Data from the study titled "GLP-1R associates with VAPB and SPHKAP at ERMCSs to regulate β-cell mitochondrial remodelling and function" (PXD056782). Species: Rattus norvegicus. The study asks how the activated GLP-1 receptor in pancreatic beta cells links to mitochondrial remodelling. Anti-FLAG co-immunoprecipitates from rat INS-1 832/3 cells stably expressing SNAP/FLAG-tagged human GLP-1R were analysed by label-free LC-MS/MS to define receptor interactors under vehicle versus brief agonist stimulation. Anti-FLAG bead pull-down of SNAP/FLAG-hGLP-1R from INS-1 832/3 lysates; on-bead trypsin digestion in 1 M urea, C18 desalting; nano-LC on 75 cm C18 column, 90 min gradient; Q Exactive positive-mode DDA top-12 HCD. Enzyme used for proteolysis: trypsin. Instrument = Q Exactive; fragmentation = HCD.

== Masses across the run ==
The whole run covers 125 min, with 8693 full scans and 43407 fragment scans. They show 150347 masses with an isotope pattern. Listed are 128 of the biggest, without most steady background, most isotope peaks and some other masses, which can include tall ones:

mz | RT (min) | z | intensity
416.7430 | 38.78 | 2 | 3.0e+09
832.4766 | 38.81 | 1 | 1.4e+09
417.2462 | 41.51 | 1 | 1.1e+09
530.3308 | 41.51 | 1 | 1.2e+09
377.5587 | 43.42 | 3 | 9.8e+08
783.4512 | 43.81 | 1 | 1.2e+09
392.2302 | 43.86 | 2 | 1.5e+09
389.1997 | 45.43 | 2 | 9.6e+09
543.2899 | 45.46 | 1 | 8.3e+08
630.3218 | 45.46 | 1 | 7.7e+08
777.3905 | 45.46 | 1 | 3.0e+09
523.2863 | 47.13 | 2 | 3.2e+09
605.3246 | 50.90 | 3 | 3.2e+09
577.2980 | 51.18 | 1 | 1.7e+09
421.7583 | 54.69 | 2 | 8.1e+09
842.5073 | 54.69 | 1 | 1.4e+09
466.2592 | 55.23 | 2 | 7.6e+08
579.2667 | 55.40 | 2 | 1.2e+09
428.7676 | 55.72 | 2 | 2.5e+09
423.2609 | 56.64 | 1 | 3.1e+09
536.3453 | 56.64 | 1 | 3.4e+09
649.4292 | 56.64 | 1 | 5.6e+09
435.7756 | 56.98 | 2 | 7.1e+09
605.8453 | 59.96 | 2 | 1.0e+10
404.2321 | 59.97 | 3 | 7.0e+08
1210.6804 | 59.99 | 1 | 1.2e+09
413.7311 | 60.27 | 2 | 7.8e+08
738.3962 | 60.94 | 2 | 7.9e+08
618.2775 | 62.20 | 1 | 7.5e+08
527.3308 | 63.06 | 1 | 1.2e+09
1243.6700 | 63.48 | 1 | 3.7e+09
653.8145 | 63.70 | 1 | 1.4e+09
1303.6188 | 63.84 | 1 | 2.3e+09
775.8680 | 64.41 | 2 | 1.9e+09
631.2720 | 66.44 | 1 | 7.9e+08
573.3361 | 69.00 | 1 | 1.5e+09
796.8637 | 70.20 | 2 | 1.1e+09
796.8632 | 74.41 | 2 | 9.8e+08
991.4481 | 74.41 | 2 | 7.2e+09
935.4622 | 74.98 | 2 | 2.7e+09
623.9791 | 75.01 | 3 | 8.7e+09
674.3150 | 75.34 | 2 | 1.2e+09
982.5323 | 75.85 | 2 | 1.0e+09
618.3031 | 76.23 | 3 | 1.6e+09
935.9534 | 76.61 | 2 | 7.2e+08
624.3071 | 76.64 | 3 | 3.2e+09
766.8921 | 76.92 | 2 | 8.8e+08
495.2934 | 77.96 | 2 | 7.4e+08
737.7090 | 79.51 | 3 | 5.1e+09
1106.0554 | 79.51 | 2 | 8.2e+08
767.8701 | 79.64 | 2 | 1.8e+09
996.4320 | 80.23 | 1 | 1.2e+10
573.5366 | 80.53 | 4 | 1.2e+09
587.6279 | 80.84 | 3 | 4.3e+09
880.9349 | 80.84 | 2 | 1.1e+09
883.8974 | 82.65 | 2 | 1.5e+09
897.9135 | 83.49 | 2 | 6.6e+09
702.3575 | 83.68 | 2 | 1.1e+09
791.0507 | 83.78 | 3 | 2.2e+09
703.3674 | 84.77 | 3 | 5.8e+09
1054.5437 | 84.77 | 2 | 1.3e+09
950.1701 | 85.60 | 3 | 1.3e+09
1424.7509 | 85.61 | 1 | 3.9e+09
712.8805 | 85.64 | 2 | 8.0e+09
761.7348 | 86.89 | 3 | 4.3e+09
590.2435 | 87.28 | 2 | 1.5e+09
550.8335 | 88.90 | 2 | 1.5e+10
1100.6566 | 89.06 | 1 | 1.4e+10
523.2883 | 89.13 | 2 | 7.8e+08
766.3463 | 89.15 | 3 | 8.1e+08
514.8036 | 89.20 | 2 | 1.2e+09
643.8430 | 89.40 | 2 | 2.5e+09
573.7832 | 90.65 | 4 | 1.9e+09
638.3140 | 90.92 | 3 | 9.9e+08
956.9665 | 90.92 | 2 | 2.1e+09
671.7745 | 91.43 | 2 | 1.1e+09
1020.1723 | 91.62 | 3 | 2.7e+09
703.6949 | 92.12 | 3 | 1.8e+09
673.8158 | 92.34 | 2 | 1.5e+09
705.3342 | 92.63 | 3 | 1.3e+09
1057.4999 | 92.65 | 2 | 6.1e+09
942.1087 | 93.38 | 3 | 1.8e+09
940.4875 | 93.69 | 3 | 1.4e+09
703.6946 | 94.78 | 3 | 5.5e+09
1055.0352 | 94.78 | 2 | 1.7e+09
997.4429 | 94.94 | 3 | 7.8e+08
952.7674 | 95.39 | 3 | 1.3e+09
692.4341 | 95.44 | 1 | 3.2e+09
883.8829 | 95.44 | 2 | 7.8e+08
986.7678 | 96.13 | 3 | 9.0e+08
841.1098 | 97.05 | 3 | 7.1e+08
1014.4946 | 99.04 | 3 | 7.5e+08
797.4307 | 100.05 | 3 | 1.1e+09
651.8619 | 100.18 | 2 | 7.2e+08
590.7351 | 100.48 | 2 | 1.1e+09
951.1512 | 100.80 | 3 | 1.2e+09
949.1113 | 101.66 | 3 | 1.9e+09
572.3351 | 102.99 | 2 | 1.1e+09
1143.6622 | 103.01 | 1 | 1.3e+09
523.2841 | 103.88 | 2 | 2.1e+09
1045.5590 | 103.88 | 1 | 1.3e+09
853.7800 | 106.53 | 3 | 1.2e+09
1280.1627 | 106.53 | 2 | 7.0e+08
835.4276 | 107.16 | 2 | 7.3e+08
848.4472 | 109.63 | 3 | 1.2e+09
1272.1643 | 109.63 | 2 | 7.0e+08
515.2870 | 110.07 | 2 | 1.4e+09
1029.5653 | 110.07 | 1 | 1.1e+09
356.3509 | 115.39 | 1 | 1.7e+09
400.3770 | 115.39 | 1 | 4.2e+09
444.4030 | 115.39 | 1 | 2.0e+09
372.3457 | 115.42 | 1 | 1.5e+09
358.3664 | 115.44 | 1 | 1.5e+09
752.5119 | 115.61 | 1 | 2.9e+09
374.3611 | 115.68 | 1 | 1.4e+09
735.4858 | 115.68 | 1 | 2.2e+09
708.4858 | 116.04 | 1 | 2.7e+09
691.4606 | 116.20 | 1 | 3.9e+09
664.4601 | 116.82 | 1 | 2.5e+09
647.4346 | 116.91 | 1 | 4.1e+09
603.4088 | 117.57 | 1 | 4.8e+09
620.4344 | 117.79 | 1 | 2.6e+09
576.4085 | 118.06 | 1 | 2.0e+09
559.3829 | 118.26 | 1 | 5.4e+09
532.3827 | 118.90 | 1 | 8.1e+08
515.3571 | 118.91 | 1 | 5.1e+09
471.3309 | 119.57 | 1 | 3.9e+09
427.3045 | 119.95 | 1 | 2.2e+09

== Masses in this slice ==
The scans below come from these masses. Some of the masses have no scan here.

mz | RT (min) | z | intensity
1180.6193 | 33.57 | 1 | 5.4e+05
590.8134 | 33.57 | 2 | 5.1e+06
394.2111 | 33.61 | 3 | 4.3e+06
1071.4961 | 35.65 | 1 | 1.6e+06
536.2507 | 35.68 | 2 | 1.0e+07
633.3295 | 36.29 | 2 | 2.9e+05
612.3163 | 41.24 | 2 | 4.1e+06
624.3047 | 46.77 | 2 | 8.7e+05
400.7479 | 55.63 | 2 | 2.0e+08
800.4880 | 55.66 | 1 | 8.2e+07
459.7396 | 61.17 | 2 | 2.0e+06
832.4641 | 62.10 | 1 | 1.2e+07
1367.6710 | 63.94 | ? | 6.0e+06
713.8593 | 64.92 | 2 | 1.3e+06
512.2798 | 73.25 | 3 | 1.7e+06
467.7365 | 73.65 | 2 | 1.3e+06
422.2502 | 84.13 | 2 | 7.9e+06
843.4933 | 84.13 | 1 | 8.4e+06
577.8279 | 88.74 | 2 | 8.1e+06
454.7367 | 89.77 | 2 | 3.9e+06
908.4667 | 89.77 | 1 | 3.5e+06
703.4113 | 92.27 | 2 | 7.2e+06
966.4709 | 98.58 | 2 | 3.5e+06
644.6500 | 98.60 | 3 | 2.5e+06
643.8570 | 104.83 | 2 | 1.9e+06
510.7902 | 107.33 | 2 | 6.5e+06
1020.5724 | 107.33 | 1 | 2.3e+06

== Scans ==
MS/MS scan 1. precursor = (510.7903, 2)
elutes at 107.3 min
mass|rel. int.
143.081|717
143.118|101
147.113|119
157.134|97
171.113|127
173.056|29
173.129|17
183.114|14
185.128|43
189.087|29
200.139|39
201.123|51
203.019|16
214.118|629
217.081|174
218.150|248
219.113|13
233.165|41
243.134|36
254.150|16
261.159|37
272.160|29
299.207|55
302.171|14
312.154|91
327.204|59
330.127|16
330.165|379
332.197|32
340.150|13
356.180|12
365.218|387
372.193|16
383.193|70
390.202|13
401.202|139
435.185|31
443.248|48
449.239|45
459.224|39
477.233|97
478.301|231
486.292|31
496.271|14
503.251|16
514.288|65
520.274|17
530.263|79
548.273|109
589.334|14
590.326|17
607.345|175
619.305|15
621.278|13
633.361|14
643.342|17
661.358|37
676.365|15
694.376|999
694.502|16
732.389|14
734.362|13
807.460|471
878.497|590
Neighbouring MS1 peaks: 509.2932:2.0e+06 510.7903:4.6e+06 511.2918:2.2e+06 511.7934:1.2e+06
Peptide matches:
1. [Carbamyl]-VAISELFAK (confidence 85%)
Peak assignments: y6+ (694.376); b1+ (143.081); b2+ (214.118); y8+ (878.497); y7+ (807.460); y3+ (365.218); int(ISE) (330.165); y2+ (218.150); y4+ (478.301); y5+ (607.345); int(SE) (217.081); int(AISE) (401.202); y1+ (147.113); int(AI-CO) (157.134); int(SELF) (477.233); int(ISE-H2O) (312.154); b3+ (327.204); a3+ (299.207); y2-NH3+ (201.123); int(ISEL) (443.248); int(AI) (185.128); int(LF-CO) (233.165); y2-H2O+ (200.139); int(LF) (261.159); int(EL) (243.134); int(LFA) (332.197); int(AIS) (272.160); int(SE-CO) (189.087); int(AIS-H2O) (254.150); int(ELF-H2O) (372.193); y6-H2O+ (676.365); y5-H2O+ (589.334); int(ELF) (390.202); int(FA) (219.113)

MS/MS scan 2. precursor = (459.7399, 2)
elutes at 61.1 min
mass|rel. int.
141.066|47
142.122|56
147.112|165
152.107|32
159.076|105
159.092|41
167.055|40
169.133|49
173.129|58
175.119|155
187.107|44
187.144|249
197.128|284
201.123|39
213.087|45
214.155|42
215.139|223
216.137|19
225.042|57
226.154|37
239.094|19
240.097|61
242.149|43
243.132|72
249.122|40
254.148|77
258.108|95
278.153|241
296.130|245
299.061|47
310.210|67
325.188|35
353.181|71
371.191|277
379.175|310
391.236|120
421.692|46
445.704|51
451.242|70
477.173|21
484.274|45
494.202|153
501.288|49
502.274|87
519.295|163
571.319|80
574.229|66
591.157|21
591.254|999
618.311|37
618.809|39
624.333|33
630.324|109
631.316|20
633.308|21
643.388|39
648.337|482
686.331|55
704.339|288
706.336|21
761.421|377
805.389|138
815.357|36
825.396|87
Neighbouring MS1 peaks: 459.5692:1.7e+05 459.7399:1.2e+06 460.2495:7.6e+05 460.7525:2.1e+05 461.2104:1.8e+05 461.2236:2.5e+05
Peptide matches:
1. LTLPDTCR (confidence 99%)
Peak assignments: y5+ (591.254); y3+ (379.175); y6+ (704.339); b2-H2O+ (197.128); a2+ (187.144); y5++ (296.130); b2+ (215.139); y1+ (175.119); y4+ (494.202); y7+ (805.389); b3-H2O+ (310.210); y5-NH3+ (574.229); y6-H2O+ (686.331); int(PD) (213.087); y4-NH3+ (477.173); y4-NH3++ (239.094)

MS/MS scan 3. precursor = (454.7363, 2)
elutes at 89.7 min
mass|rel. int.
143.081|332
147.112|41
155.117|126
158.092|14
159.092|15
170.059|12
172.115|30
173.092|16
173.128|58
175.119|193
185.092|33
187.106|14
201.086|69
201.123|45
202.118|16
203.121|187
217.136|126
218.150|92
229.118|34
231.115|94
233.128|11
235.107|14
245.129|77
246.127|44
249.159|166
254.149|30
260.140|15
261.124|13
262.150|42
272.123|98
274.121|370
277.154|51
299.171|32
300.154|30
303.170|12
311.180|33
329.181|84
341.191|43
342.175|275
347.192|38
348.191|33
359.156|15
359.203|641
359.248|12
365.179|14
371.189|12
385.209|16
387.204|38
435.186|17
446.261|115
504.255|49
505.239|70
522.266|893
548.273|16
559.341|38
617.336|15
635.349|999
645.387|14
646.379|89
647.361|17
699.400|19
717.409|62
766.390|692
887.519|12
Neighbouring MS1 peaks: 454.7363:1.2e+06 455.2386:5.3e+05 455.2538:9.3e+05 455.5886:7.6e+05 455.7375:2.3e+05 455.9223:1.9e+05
Peptide matches:
1. [Carbamyl]-VMLYPSR (confidence 90%)
Peak assignments: y5+ (635.349); y4+ (522.266); y6+ (766.390); y3+ (359.203); b2+ (274.121); b1+ (143.081); y3-NH3+ (342.175); y1+ (175.119); int(LY-CO) (249.159); y4-NH3+ (505.239); int(LY) (277.154); y4-H2O+ (504.255); a2+ (246.127); y3-H2O+ (341.191); y2+ (262.150); b3+ (387.204); int(PS) (185.092); y5-H2O+ (617.336); y1-NH3+ (158.092); int(YP) (261.124); int(YP-CO) (233.128)

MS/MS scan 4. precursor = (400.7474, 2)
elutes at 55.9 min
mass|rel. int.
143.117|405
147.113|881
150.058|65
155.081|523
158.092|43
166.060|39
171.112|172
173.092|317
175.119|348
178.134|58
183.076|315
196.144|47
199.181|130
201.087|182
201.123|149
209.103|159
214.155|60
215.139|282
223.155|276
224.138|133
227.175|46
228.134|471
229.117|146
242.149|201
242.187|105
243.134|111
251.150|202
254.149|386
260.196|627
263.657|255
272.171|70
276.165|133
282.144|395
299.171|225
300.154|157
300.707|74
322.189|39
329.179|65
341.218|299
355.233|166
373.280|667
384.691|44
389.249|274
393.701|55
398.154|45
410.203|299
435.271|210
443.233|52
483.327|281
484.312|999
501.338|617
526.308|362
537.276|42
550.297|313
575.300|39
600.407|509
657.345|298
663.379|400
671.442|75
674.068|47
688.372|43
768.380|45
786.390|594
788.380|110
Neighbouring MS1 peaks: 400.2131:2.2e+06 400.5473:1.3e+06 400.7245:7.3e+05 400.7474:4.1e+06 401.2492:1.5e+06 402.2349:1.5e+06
Peptide matches:
1. EAVQLLK (confidence 99%)
Peak assignments: y4-NH3+ (484.312); y1+ (147.113); y3+ (373.280); y2+ (260.196); y4+ (501.338); y5+ (600.407); int(VQ) (228.134); int(AV-CO) (143.117); b3-H2O+ (282.144); a2+ (173.092); b2-H2O+ (183.076); b4-H2O+ (410.203); int(VQL) (341.218); y4-H2O+ (483.327); int(AVQ) (299.171); int(QL) (242.149); b2+ (201.087); int(AV) (171.112); int(QLL) (355.233); b3+ (300.154); int(LL-CO) (199.181); y2-H2O+ (242.187); y6+ (671.442); y5++ (300.707); int(QL-CO) (214.155); int(LL) (227.175)

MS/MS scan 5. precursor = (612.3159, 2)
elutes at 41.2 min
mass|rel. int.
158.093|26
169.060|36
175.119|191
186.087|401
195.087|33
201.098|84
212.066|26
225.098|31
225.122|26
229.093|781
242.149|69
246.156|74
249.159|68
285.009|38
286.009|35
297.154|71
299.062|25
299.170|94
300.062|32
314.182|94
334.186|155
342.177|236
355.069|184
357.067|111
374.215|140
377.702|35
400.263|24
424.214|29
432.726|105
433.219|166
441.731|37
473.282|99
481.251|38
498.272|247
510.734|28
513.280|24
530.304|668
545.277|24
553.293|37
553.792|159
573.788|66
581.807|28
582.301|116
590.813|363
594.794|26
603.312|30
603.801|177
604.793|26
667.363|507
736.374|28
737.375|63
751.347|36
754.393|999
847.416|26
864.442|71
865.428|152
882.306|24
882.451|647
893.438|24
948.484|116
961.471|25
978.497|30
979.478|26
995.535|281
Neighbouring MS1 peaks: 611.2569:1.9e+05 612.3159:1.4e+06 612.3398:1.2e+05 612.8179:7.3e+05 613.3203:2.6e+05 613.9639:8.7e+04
Peptide matches:
1. [Carbamyl]-GQLQSHGVQAR (confidence 85%)
Peak assignments: y7+ (754.393); b2+ (229.093); y5+ (530.304); y8+ (882.451); y6+ (667.363); y9+ (995.535); y9++ (498.272); b3+ (342.177); y1+ (175.119); p-NH3++ (603.801); y8-NH3++ (433.219); y10-NH3++ (553.792); y6++ (334.186); y8-NH3+ (865.428); y3+ (374.215); y8-H2O++ (432.726); y4+ (473.282); int(VQA) (299.170); a3+ (314.182); a2+ (201.098); y2+ (246.156); y8-H2O+ (864.442); int(QL) (242.149); y7-NH3+ (737.375); y8++ (441.731); y10-H2O++ (553.293); b7+ (751.347); y7++ (377.702); int(HG) (195.087); int(SH) (225.098); p-H2O++ (603.312); y1-NH3+ (158.093); b2-NH3+ (212.066); y5-NH3+ (513.280)

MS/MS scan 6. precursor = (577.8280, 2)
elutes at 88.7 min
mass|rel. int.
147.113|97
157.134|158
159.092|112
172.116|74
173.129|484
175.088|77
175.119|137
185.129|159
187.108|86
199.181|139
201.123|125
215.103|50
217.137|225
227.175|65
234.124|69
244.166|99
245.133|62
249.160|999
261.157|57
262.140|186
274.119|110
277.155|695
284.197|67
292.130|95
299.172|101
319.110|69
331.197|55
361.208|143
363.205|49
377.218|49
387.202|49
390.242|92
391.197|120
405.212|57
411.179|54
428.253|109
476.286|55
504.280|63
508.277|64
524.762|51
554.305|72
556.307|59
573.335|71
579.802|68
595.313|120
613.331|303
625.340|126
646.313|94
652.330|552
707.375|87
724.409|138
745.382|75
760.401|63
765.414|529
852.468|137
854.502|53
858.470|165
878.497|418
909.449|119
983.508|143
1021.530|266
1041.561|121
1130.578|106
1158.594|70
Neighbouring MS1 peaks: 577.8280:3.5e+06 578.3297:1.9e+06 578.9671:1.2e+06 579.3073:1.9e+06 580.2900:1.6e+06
Peptide matches:
1. IYIIGSFVDK (confidence 99%)
Peak assignments: a2+ (249.160); b2+ (277.155); y6+ (652.330); y7+ (765.414); y8+ (878.497); y2+ (262.140); y3+ (361.208); int(II-CO) (199.181); y9+ (1041.561); y5+ (595.313); int(GSFV) (391.197); int(GSF-H2O) (274.119); y1+ (147.113); int(GSF) (292.130); b3+ (390.242); int(VD-CO) (187.108); int(IIG) (284.197); int(II) (227.175); y4+ (508.277); int(IGSF) (405.212); int(VD) (215.103)

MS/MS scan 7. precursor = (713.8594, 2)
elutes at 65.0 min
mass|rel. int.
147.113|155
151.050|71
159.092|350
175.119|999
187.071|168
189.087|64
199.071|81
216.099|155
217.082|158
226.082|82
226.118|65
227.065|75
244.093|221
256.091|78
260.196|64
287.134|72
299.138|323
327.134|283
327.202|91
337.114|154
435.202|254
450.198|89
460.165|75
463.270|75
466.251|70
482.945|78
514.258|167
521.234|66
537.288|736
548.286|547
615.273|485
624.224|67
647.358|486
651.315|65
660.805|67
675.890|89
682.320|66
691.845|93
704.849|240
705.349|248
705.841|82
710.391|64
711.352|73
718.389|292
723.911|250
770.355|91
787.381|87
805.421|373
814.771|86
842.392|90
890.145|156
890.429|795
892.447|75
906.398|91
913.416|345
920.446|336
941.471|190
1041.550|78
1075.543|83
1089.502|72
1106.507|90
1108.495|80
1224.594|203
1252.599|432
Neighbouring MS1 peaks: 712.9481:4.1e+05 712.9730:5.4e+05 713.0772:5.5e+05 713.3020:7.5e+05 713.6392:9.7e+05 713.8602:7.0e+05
Peptide matches: no peptide assigned

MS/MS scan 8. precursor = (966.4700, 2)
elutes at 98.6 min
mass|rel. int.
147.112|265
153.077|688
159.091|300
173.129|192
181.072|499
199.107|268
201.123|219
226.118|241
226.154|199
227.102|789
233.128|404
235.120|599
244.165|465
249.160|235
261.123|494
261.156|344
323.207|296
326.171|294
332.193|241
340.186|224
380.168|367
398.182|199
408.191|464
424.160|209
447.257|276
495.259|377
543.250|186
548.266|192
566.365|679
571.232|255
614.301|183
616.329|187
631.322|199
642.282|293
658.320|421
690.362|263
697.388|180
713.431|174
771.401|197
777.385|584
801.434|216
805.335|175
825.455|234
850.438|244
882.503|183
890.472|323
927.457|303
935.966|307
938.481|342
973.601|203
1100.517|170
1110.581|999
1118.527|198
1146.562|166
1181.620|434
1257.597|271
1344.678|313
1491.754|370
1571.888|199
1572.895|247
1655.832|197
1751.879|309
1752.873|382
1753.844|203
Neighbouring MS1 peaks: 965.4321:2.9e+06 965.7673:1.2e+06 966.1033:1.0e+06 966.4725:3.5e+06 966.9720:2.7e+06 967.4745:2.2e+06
Peptide matches:
1. [Carbamyl]-HPYFYAPELLYYANK (confidence 85%)
Peak assignments: y9+ (1110.581); a1+ (153.077); b1+ (181.072); int(PYF) (408.191); y10+ (1181.620); y5+ (658.320); y14+ 13C (1752.873); y4+ (495.259); y12+ (1491.754); y2+ (261.156); y11+ (1344.678); y14+ (1751.879); y1+ (147.112); y3+ (332.193); int(PEL) (340.186); y6+ (771.401)

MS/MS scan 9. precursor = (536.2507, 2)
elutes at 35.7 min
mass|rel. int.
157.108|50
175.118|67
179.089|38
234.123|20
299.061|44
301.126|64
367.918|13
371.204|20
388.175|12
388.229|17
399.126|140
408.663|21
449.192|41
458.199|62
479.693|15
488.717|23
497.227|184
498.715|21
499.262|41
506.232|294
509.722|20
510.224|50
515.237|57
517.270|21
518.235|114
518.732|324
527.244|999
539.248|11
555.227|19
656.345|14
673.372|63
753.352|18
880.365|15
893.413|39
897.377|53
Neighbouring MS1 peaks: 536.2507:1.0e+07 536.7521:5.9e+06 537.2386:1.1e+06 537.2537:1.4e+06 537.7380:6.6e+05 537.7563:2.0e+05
Peptide matches:
1. NFDRENVR and a sodium ion in place of a proton (+21.982 Da), position not fixed by the fragments (confidence 90%)
Peak assignments: p-H2O++ (527.244); b3+ (399.126); y1+ (175.118); y5+ (673.372); b7+ (897.377); y1-H2O+ (157.108); b7++ (449.192); y4-H2O+ (499.262); y4+ (517.270); y3-NH3+ (371.204); a2+ (234.123); b4+ (555.227); y3+ (388.229); y5-NH3+ (656.345)

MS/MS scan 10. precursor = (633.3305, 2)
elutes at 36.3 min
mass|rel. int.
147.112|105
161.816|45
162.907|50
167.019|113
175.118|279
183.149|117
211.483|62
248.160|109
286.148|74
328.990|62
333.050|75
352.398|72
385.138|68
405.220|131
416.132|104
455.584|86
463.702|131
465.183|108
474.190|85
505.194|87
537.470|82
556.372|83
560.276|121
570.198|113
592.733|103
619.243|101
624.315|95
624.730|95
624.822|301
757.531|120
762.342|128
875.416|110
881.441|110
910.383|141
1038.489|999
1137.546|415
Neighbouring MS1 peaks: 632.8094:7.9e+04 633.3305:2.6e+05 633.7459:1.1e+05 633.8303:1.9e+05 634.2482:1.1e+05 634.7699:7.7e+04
Peptide matches:
1. KVYLEPEHTK with a sodium ion in place of a proton (+21.982 Da) (unlocalised) (confidence 90%)
Peak assignments: y8+ (1038.489); y9+ (1137.546); p-NH3++ (624.822); y6+ (762.342); b9++ (560.276); y7+ (875.416); b7+ (881.441); y2+ (248.160); y1+ (147.112); p-H2O++ (624.315)

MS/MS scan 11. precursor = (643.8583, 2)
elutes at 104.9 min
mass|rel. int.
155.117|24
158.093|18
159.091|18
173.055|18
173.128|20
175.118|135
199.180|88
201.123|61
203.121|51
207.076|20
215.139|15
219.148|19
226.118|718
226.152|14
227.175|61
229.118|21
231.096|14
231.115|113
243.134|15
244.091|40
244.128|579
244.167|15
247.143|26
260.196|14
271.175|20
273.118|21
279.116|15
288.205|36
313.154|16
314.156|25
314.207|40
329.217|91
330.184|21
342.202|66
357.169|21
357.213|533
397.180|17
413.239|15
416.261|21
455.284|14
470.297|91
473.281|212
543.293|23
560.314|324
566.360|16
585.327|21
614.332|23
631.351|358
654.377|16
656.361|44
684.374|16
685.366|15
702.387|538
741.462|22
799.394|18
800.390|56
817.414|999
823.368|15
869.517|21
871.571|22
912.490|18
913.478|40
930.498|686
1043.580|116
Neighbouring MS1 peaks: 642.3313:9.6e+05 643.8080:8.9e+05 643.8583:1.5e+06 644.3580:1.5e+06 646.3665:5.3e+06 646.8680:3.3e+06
Peptide matches:
1. [Carbamyl]-SLLLDAASGQLR (confidence 90%)
Peak assignments: y8+ (817.414); b2-H2O+ (226.118); y9+ (930.498); b2+ (244.128); y7+ (702.387); b3+ (357.213); y6+ (631.351); y5+ (560.314); y4+ (473.281); y1+ (175.118); y10+ (1043.580); b4+ (470.297); a3+ (329.217); int(LL-CO) (199.180); int(LLD) (342.202); int(LL) (227.175); int(LD-CO) (201.123); y8-NH3+ (800.390); b6+ (656.361); y9-NH3+ (913.478); y2+ (288.205); y3+ (416.261); int(LD) (229.118); b5+ (585.327); int(SGQ) (273.118); y2-NH3+ (271.175); y9-H2O+ (912.490); y1-NH3+ (158.093); y7-H2O+ (684.374); y7-NH3+ (685.366); int(LLDA) (413.239); int(LLLD) (455.284)

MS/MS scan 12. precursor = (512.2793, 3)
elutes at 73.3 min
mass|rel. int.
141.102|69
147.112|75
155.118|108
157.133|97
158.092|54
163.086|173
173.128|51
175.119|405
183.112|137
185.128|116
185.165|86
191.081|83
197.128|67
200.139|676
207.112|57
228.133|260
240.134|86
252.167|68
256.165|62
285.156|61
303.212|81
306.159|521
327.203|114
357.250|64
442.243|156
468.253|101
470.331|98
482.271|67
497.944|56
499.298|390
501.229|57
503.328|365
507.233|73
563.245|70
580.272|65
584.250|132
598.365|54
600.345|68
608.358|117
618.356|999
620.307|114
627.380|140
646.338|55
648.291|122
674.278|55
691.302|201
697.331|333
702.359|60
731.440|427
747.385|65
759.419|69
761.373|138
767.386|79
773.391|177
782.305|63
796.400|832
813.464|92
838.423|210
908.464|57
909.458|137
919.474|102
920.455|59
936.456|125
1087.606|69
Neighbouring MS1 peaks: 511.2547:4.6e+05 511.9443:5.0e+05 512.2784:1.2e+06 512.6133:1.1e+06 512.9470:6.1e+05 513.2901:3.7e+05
Peptide matches:
1. [Carbamyl]-FEKDQIIDSLKR (confidence 85%)
Peak assignments: y5+ (618.356); y3-NH3++ (200.139); y6+ (731.440); y1+ (175.119); y4+ (503.328); b5+ (691.302); a1+ (163.086); y10++ (608.358); b1+ (191.081); y2+ (303.212); b4+ (563.245); y9+ (1087.606); y5-H2O+ (600.345); y4++ (252.167); int(EKDQ) (501.229); b5-NH3+ (674.278); y1-NH3+ (158.092)

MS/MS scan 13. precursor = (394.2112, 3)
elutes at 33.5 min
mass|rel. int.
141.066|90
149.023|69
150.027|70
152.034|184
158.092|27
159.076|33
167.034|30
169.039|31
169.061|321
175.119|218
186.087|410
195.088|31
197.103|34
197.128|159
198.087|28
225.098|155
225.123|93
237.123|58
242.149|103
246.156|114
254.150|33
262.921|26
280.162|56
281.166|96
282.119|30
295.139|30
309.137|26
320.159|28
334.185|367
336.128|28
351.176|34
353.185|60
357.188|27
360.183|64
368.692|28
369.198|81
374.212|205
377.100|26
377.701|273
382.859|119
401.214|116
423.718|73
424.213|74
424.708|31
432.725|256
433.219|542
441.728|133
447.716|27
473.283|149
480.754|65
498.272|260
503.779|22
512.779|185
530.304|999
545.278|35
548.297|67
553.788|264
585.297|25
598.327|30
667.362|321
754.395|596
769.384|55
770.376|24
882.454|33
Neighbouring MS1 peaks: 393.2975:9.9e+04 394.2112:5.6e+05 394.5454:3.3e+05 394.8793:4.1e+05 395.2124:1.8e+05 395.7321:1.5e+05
Relative to scan 5, this peptide measures about 43.01 Da lighter. The peaks in common include that scan's y5+, y6+, y6++, y7+, y7++, y8+, y8++ and y9++. Moved by the same mass: scan 5's b2+ to 186.087.
Peptide matches:
1. GQLQSHGVQAR (confidence 99%)
Peak assignments: y5+ (530.304); y7+ (754.395); y8-NH3++ (433.219); b2+ (186.087); y6++ (334.185); b2-NH3+ (169.061); y6+ (667.362); y7++ (377.701); y10-NH3++ (553.788); y9++ (498.272); y8-H2O++ (432.725); y1+ (175.119); y3+ (374.212); int(SH) (225.098); y4+ (473.283); y8++ (441.728); y2+ (246.156); int(QL) (242.149); int(SH-CO) (197.103); y8+ (882.454); int(HG) (195.088); int(SHG) (282.119); y7-H2O++ (368.692); y3-NH3+ (357.188); a2+ (158.092)
Looks chimeric with: SAVRPSPSPER, charge 3, m/z 394.88; its peaks: b2+ (159.076); y3+ (401.214); y5+ (585.297); b6+ (598.327); y7+ (769.384)

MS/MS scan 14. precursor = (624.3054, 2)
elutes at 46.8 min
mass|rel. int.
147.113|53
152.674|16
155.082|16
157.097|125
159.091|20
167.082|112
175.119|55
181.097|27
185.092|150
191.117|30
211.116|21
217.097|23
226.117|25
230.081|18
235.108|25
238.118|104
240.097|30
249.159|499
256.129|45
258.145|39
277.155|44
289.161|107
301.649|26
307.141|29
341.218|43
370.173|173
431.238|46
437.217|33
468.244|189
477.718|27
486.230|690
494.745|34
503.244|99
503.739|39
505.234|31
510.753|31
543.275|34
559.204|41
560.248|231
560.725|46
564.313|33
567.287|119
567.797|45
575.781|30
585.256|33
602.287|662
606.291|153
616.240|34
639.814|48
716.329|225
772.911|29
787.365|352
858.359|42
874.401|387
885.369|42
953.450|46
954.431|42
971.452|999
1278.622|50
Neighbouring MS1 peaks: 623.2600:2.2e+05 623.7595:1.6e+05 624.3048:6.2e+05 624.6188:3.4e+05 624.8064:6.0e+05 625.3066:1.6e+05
Peptide matches:
1. YLPSANPSENR (confidence 99%)
Peak assignments: y9+ (971.452); y9++ (486.230); y5+ (602.287); a2+ (249.159); y8+ (874.401); y7+ (787.365); y6+ (716.329); int(PSAN) (370.173); int(PS) (185.092); int(PS-CO) (157.097); int(PS-H2O) (167.082); y2+ (289.161); int(PSA-H2O) (238.118); y1+ (175.119); y9-H2O+ (953.450); int(PSA) (256.129); b2+ (277.155); y9-NH3+ (954.431); y5-NH3+ (585.256); y4+ (505.234); y9-NH3++ (477.718); y5++ (301.649)

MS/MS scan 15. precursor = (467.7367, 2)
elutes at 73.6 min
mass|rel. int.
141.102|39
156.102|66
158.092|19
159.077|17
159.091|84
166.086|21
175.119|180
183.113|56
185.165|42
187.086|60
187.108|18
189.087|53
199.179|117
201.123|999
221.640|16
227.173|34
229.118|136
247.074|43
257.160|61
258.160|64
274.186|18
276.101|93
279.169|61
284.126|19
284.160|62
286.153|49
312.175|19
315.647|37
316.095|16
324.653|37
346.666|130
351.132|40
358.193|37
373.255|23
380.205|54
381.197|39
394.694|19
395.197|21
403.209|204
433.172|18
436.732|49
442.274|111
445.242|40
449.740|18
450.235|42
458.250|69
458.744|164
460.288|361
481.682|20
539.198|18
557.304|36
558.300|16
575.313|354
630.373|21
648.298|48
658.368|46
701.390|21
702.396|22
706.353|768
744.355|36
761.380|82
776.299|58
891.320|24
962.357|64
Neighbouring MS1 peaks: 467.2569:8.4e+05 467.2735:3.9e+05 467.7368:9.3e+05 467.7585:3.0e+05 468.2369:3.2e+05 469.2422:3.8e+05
Peptide matches:
1. DIMDSVVR (confidence 98%)
Peak assignments: a2+ (201.123); y6+ (706.353); y4+ (460.288); y5+ (575.313); y1+ (175.119); b2+ (229.118); y4-H2O+ (442.274); y2-NH3+ (257.160); int(MD) (247.074); y5-H2O+ (557.304); y3+ (373.255); y1-NH3+ (158.092); int(SV) (187.108); int(MDSV) (433.172); y2+ (274.186); y4-H2O++ (221.640)

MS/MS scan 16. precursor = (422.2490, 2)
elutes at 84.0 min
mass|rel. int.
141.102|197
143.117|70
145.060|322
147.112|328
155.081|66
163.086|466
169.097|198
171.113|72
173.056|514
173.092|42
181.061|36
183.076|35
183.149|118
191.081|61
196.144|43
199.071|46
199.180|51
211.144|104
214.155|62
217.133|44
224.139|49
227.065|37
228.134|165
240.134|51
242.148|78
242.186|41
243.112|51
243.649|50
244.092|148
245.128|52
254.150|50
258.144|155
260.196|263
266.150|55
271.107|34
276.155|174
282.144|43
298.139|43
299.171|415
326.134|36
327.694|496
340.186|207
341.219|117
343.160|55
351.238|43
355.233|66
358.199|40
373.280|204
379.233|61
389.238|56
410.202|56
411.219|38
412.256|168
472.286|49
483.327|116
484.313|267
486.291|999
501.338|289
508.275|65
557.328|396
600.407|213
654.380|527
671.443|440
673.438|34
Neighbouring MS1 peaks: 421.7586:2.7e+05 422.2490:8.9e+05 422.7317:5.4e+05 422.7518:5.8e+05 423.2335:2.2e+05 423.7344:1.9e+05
Relative to scan 4, the neutral mass is about 43.00 Da heavier. Recurring here: scan 4's y1+, y2+, y3+, y4+, y5+ and y6+. Shifted by that mass: scan 4's b2+ to 244.092, b3+ to 343.160.
Peptide matches:
1. [Carbamyl]-EAVQLLK (confidence 90%)
Peak assignments: b1+ (173.056); y6+ (671.443); int(AVQ) (299.171); y1+ (147.112); a1+ (145.060); y4+ (501.338); y4-NH3+ (484.313); y2+ (260.196); y5+ (600.407); y3+ (373.280); int(AVQL) (412.256); b2+ (244.092); int(VQL) (341.219); y4-H2O+ (483.327); int(QLL) (355.233); b3+ (343.160); y2-H2O+ (242.186)

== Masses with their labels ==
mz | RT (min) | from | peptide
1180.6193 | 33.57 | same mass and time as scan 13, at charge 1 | GQLQSHGVQAR
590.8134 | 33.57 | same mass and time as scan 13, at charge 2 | GQLQSHGVQAR
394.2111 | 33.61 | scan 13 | GQLQSHGVQAR
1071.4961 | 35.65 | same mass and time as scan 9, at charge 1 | NFDRENVR with a sodium ion in place of a proton (+21.982 Da); the site is not settled
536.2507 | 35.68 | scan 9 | NFDRENVR and a sodium ion in place of a proton (+21.982 Da), position not fixed by the fragments
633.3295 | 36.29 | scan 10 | KVYLEPEHTK + a sodium ion in place of a proton (+21.982 Da) (site open)
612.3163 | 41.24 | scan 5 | [Carbamyl]-GQLQSHGVQAR
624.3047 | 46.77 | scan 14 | YLPSANPSENR
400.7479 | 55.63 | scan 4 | EAVQLLK
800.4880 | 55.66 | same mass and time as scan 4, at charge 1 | EAVQLLK
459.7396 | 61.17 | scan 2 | LTLPDTCR
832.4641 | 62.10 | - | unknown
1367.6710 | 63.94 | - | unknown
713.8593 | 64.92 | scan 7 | unknown
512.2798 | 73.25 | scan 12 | [Carbamyl]-FEKDQIIDSLKR
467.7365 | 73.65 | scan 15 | DIMDSVVR
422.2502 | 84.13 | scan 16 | [Carbamyl]-EAVQLLK
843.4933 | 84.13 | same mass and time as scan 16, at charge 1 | [Carbamyl]-EAVQLLK
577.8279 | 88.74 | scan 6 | IYIIGSFVDK
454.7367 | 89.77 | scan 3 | [Carbamyl]-VMLYPSR
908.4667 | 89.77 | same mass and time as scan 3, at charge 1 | [Carbamyl]-VMLYPSR
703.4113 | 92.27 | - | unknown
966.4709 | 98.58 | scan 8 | [Carbamyl]-HPYFYAPELLYYANK
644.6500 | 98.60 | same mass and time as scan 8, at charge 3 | [Carbamyl]-HPYFYAPELLYYANK
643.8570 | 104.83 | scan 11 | [Carbamyl]-SLLLDAASGQLR
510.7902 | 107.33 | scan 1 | [Carbamyl]-VAISELFAK
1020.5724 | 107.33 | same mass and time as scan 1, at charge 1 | [Carbamyl]-VAISELFAK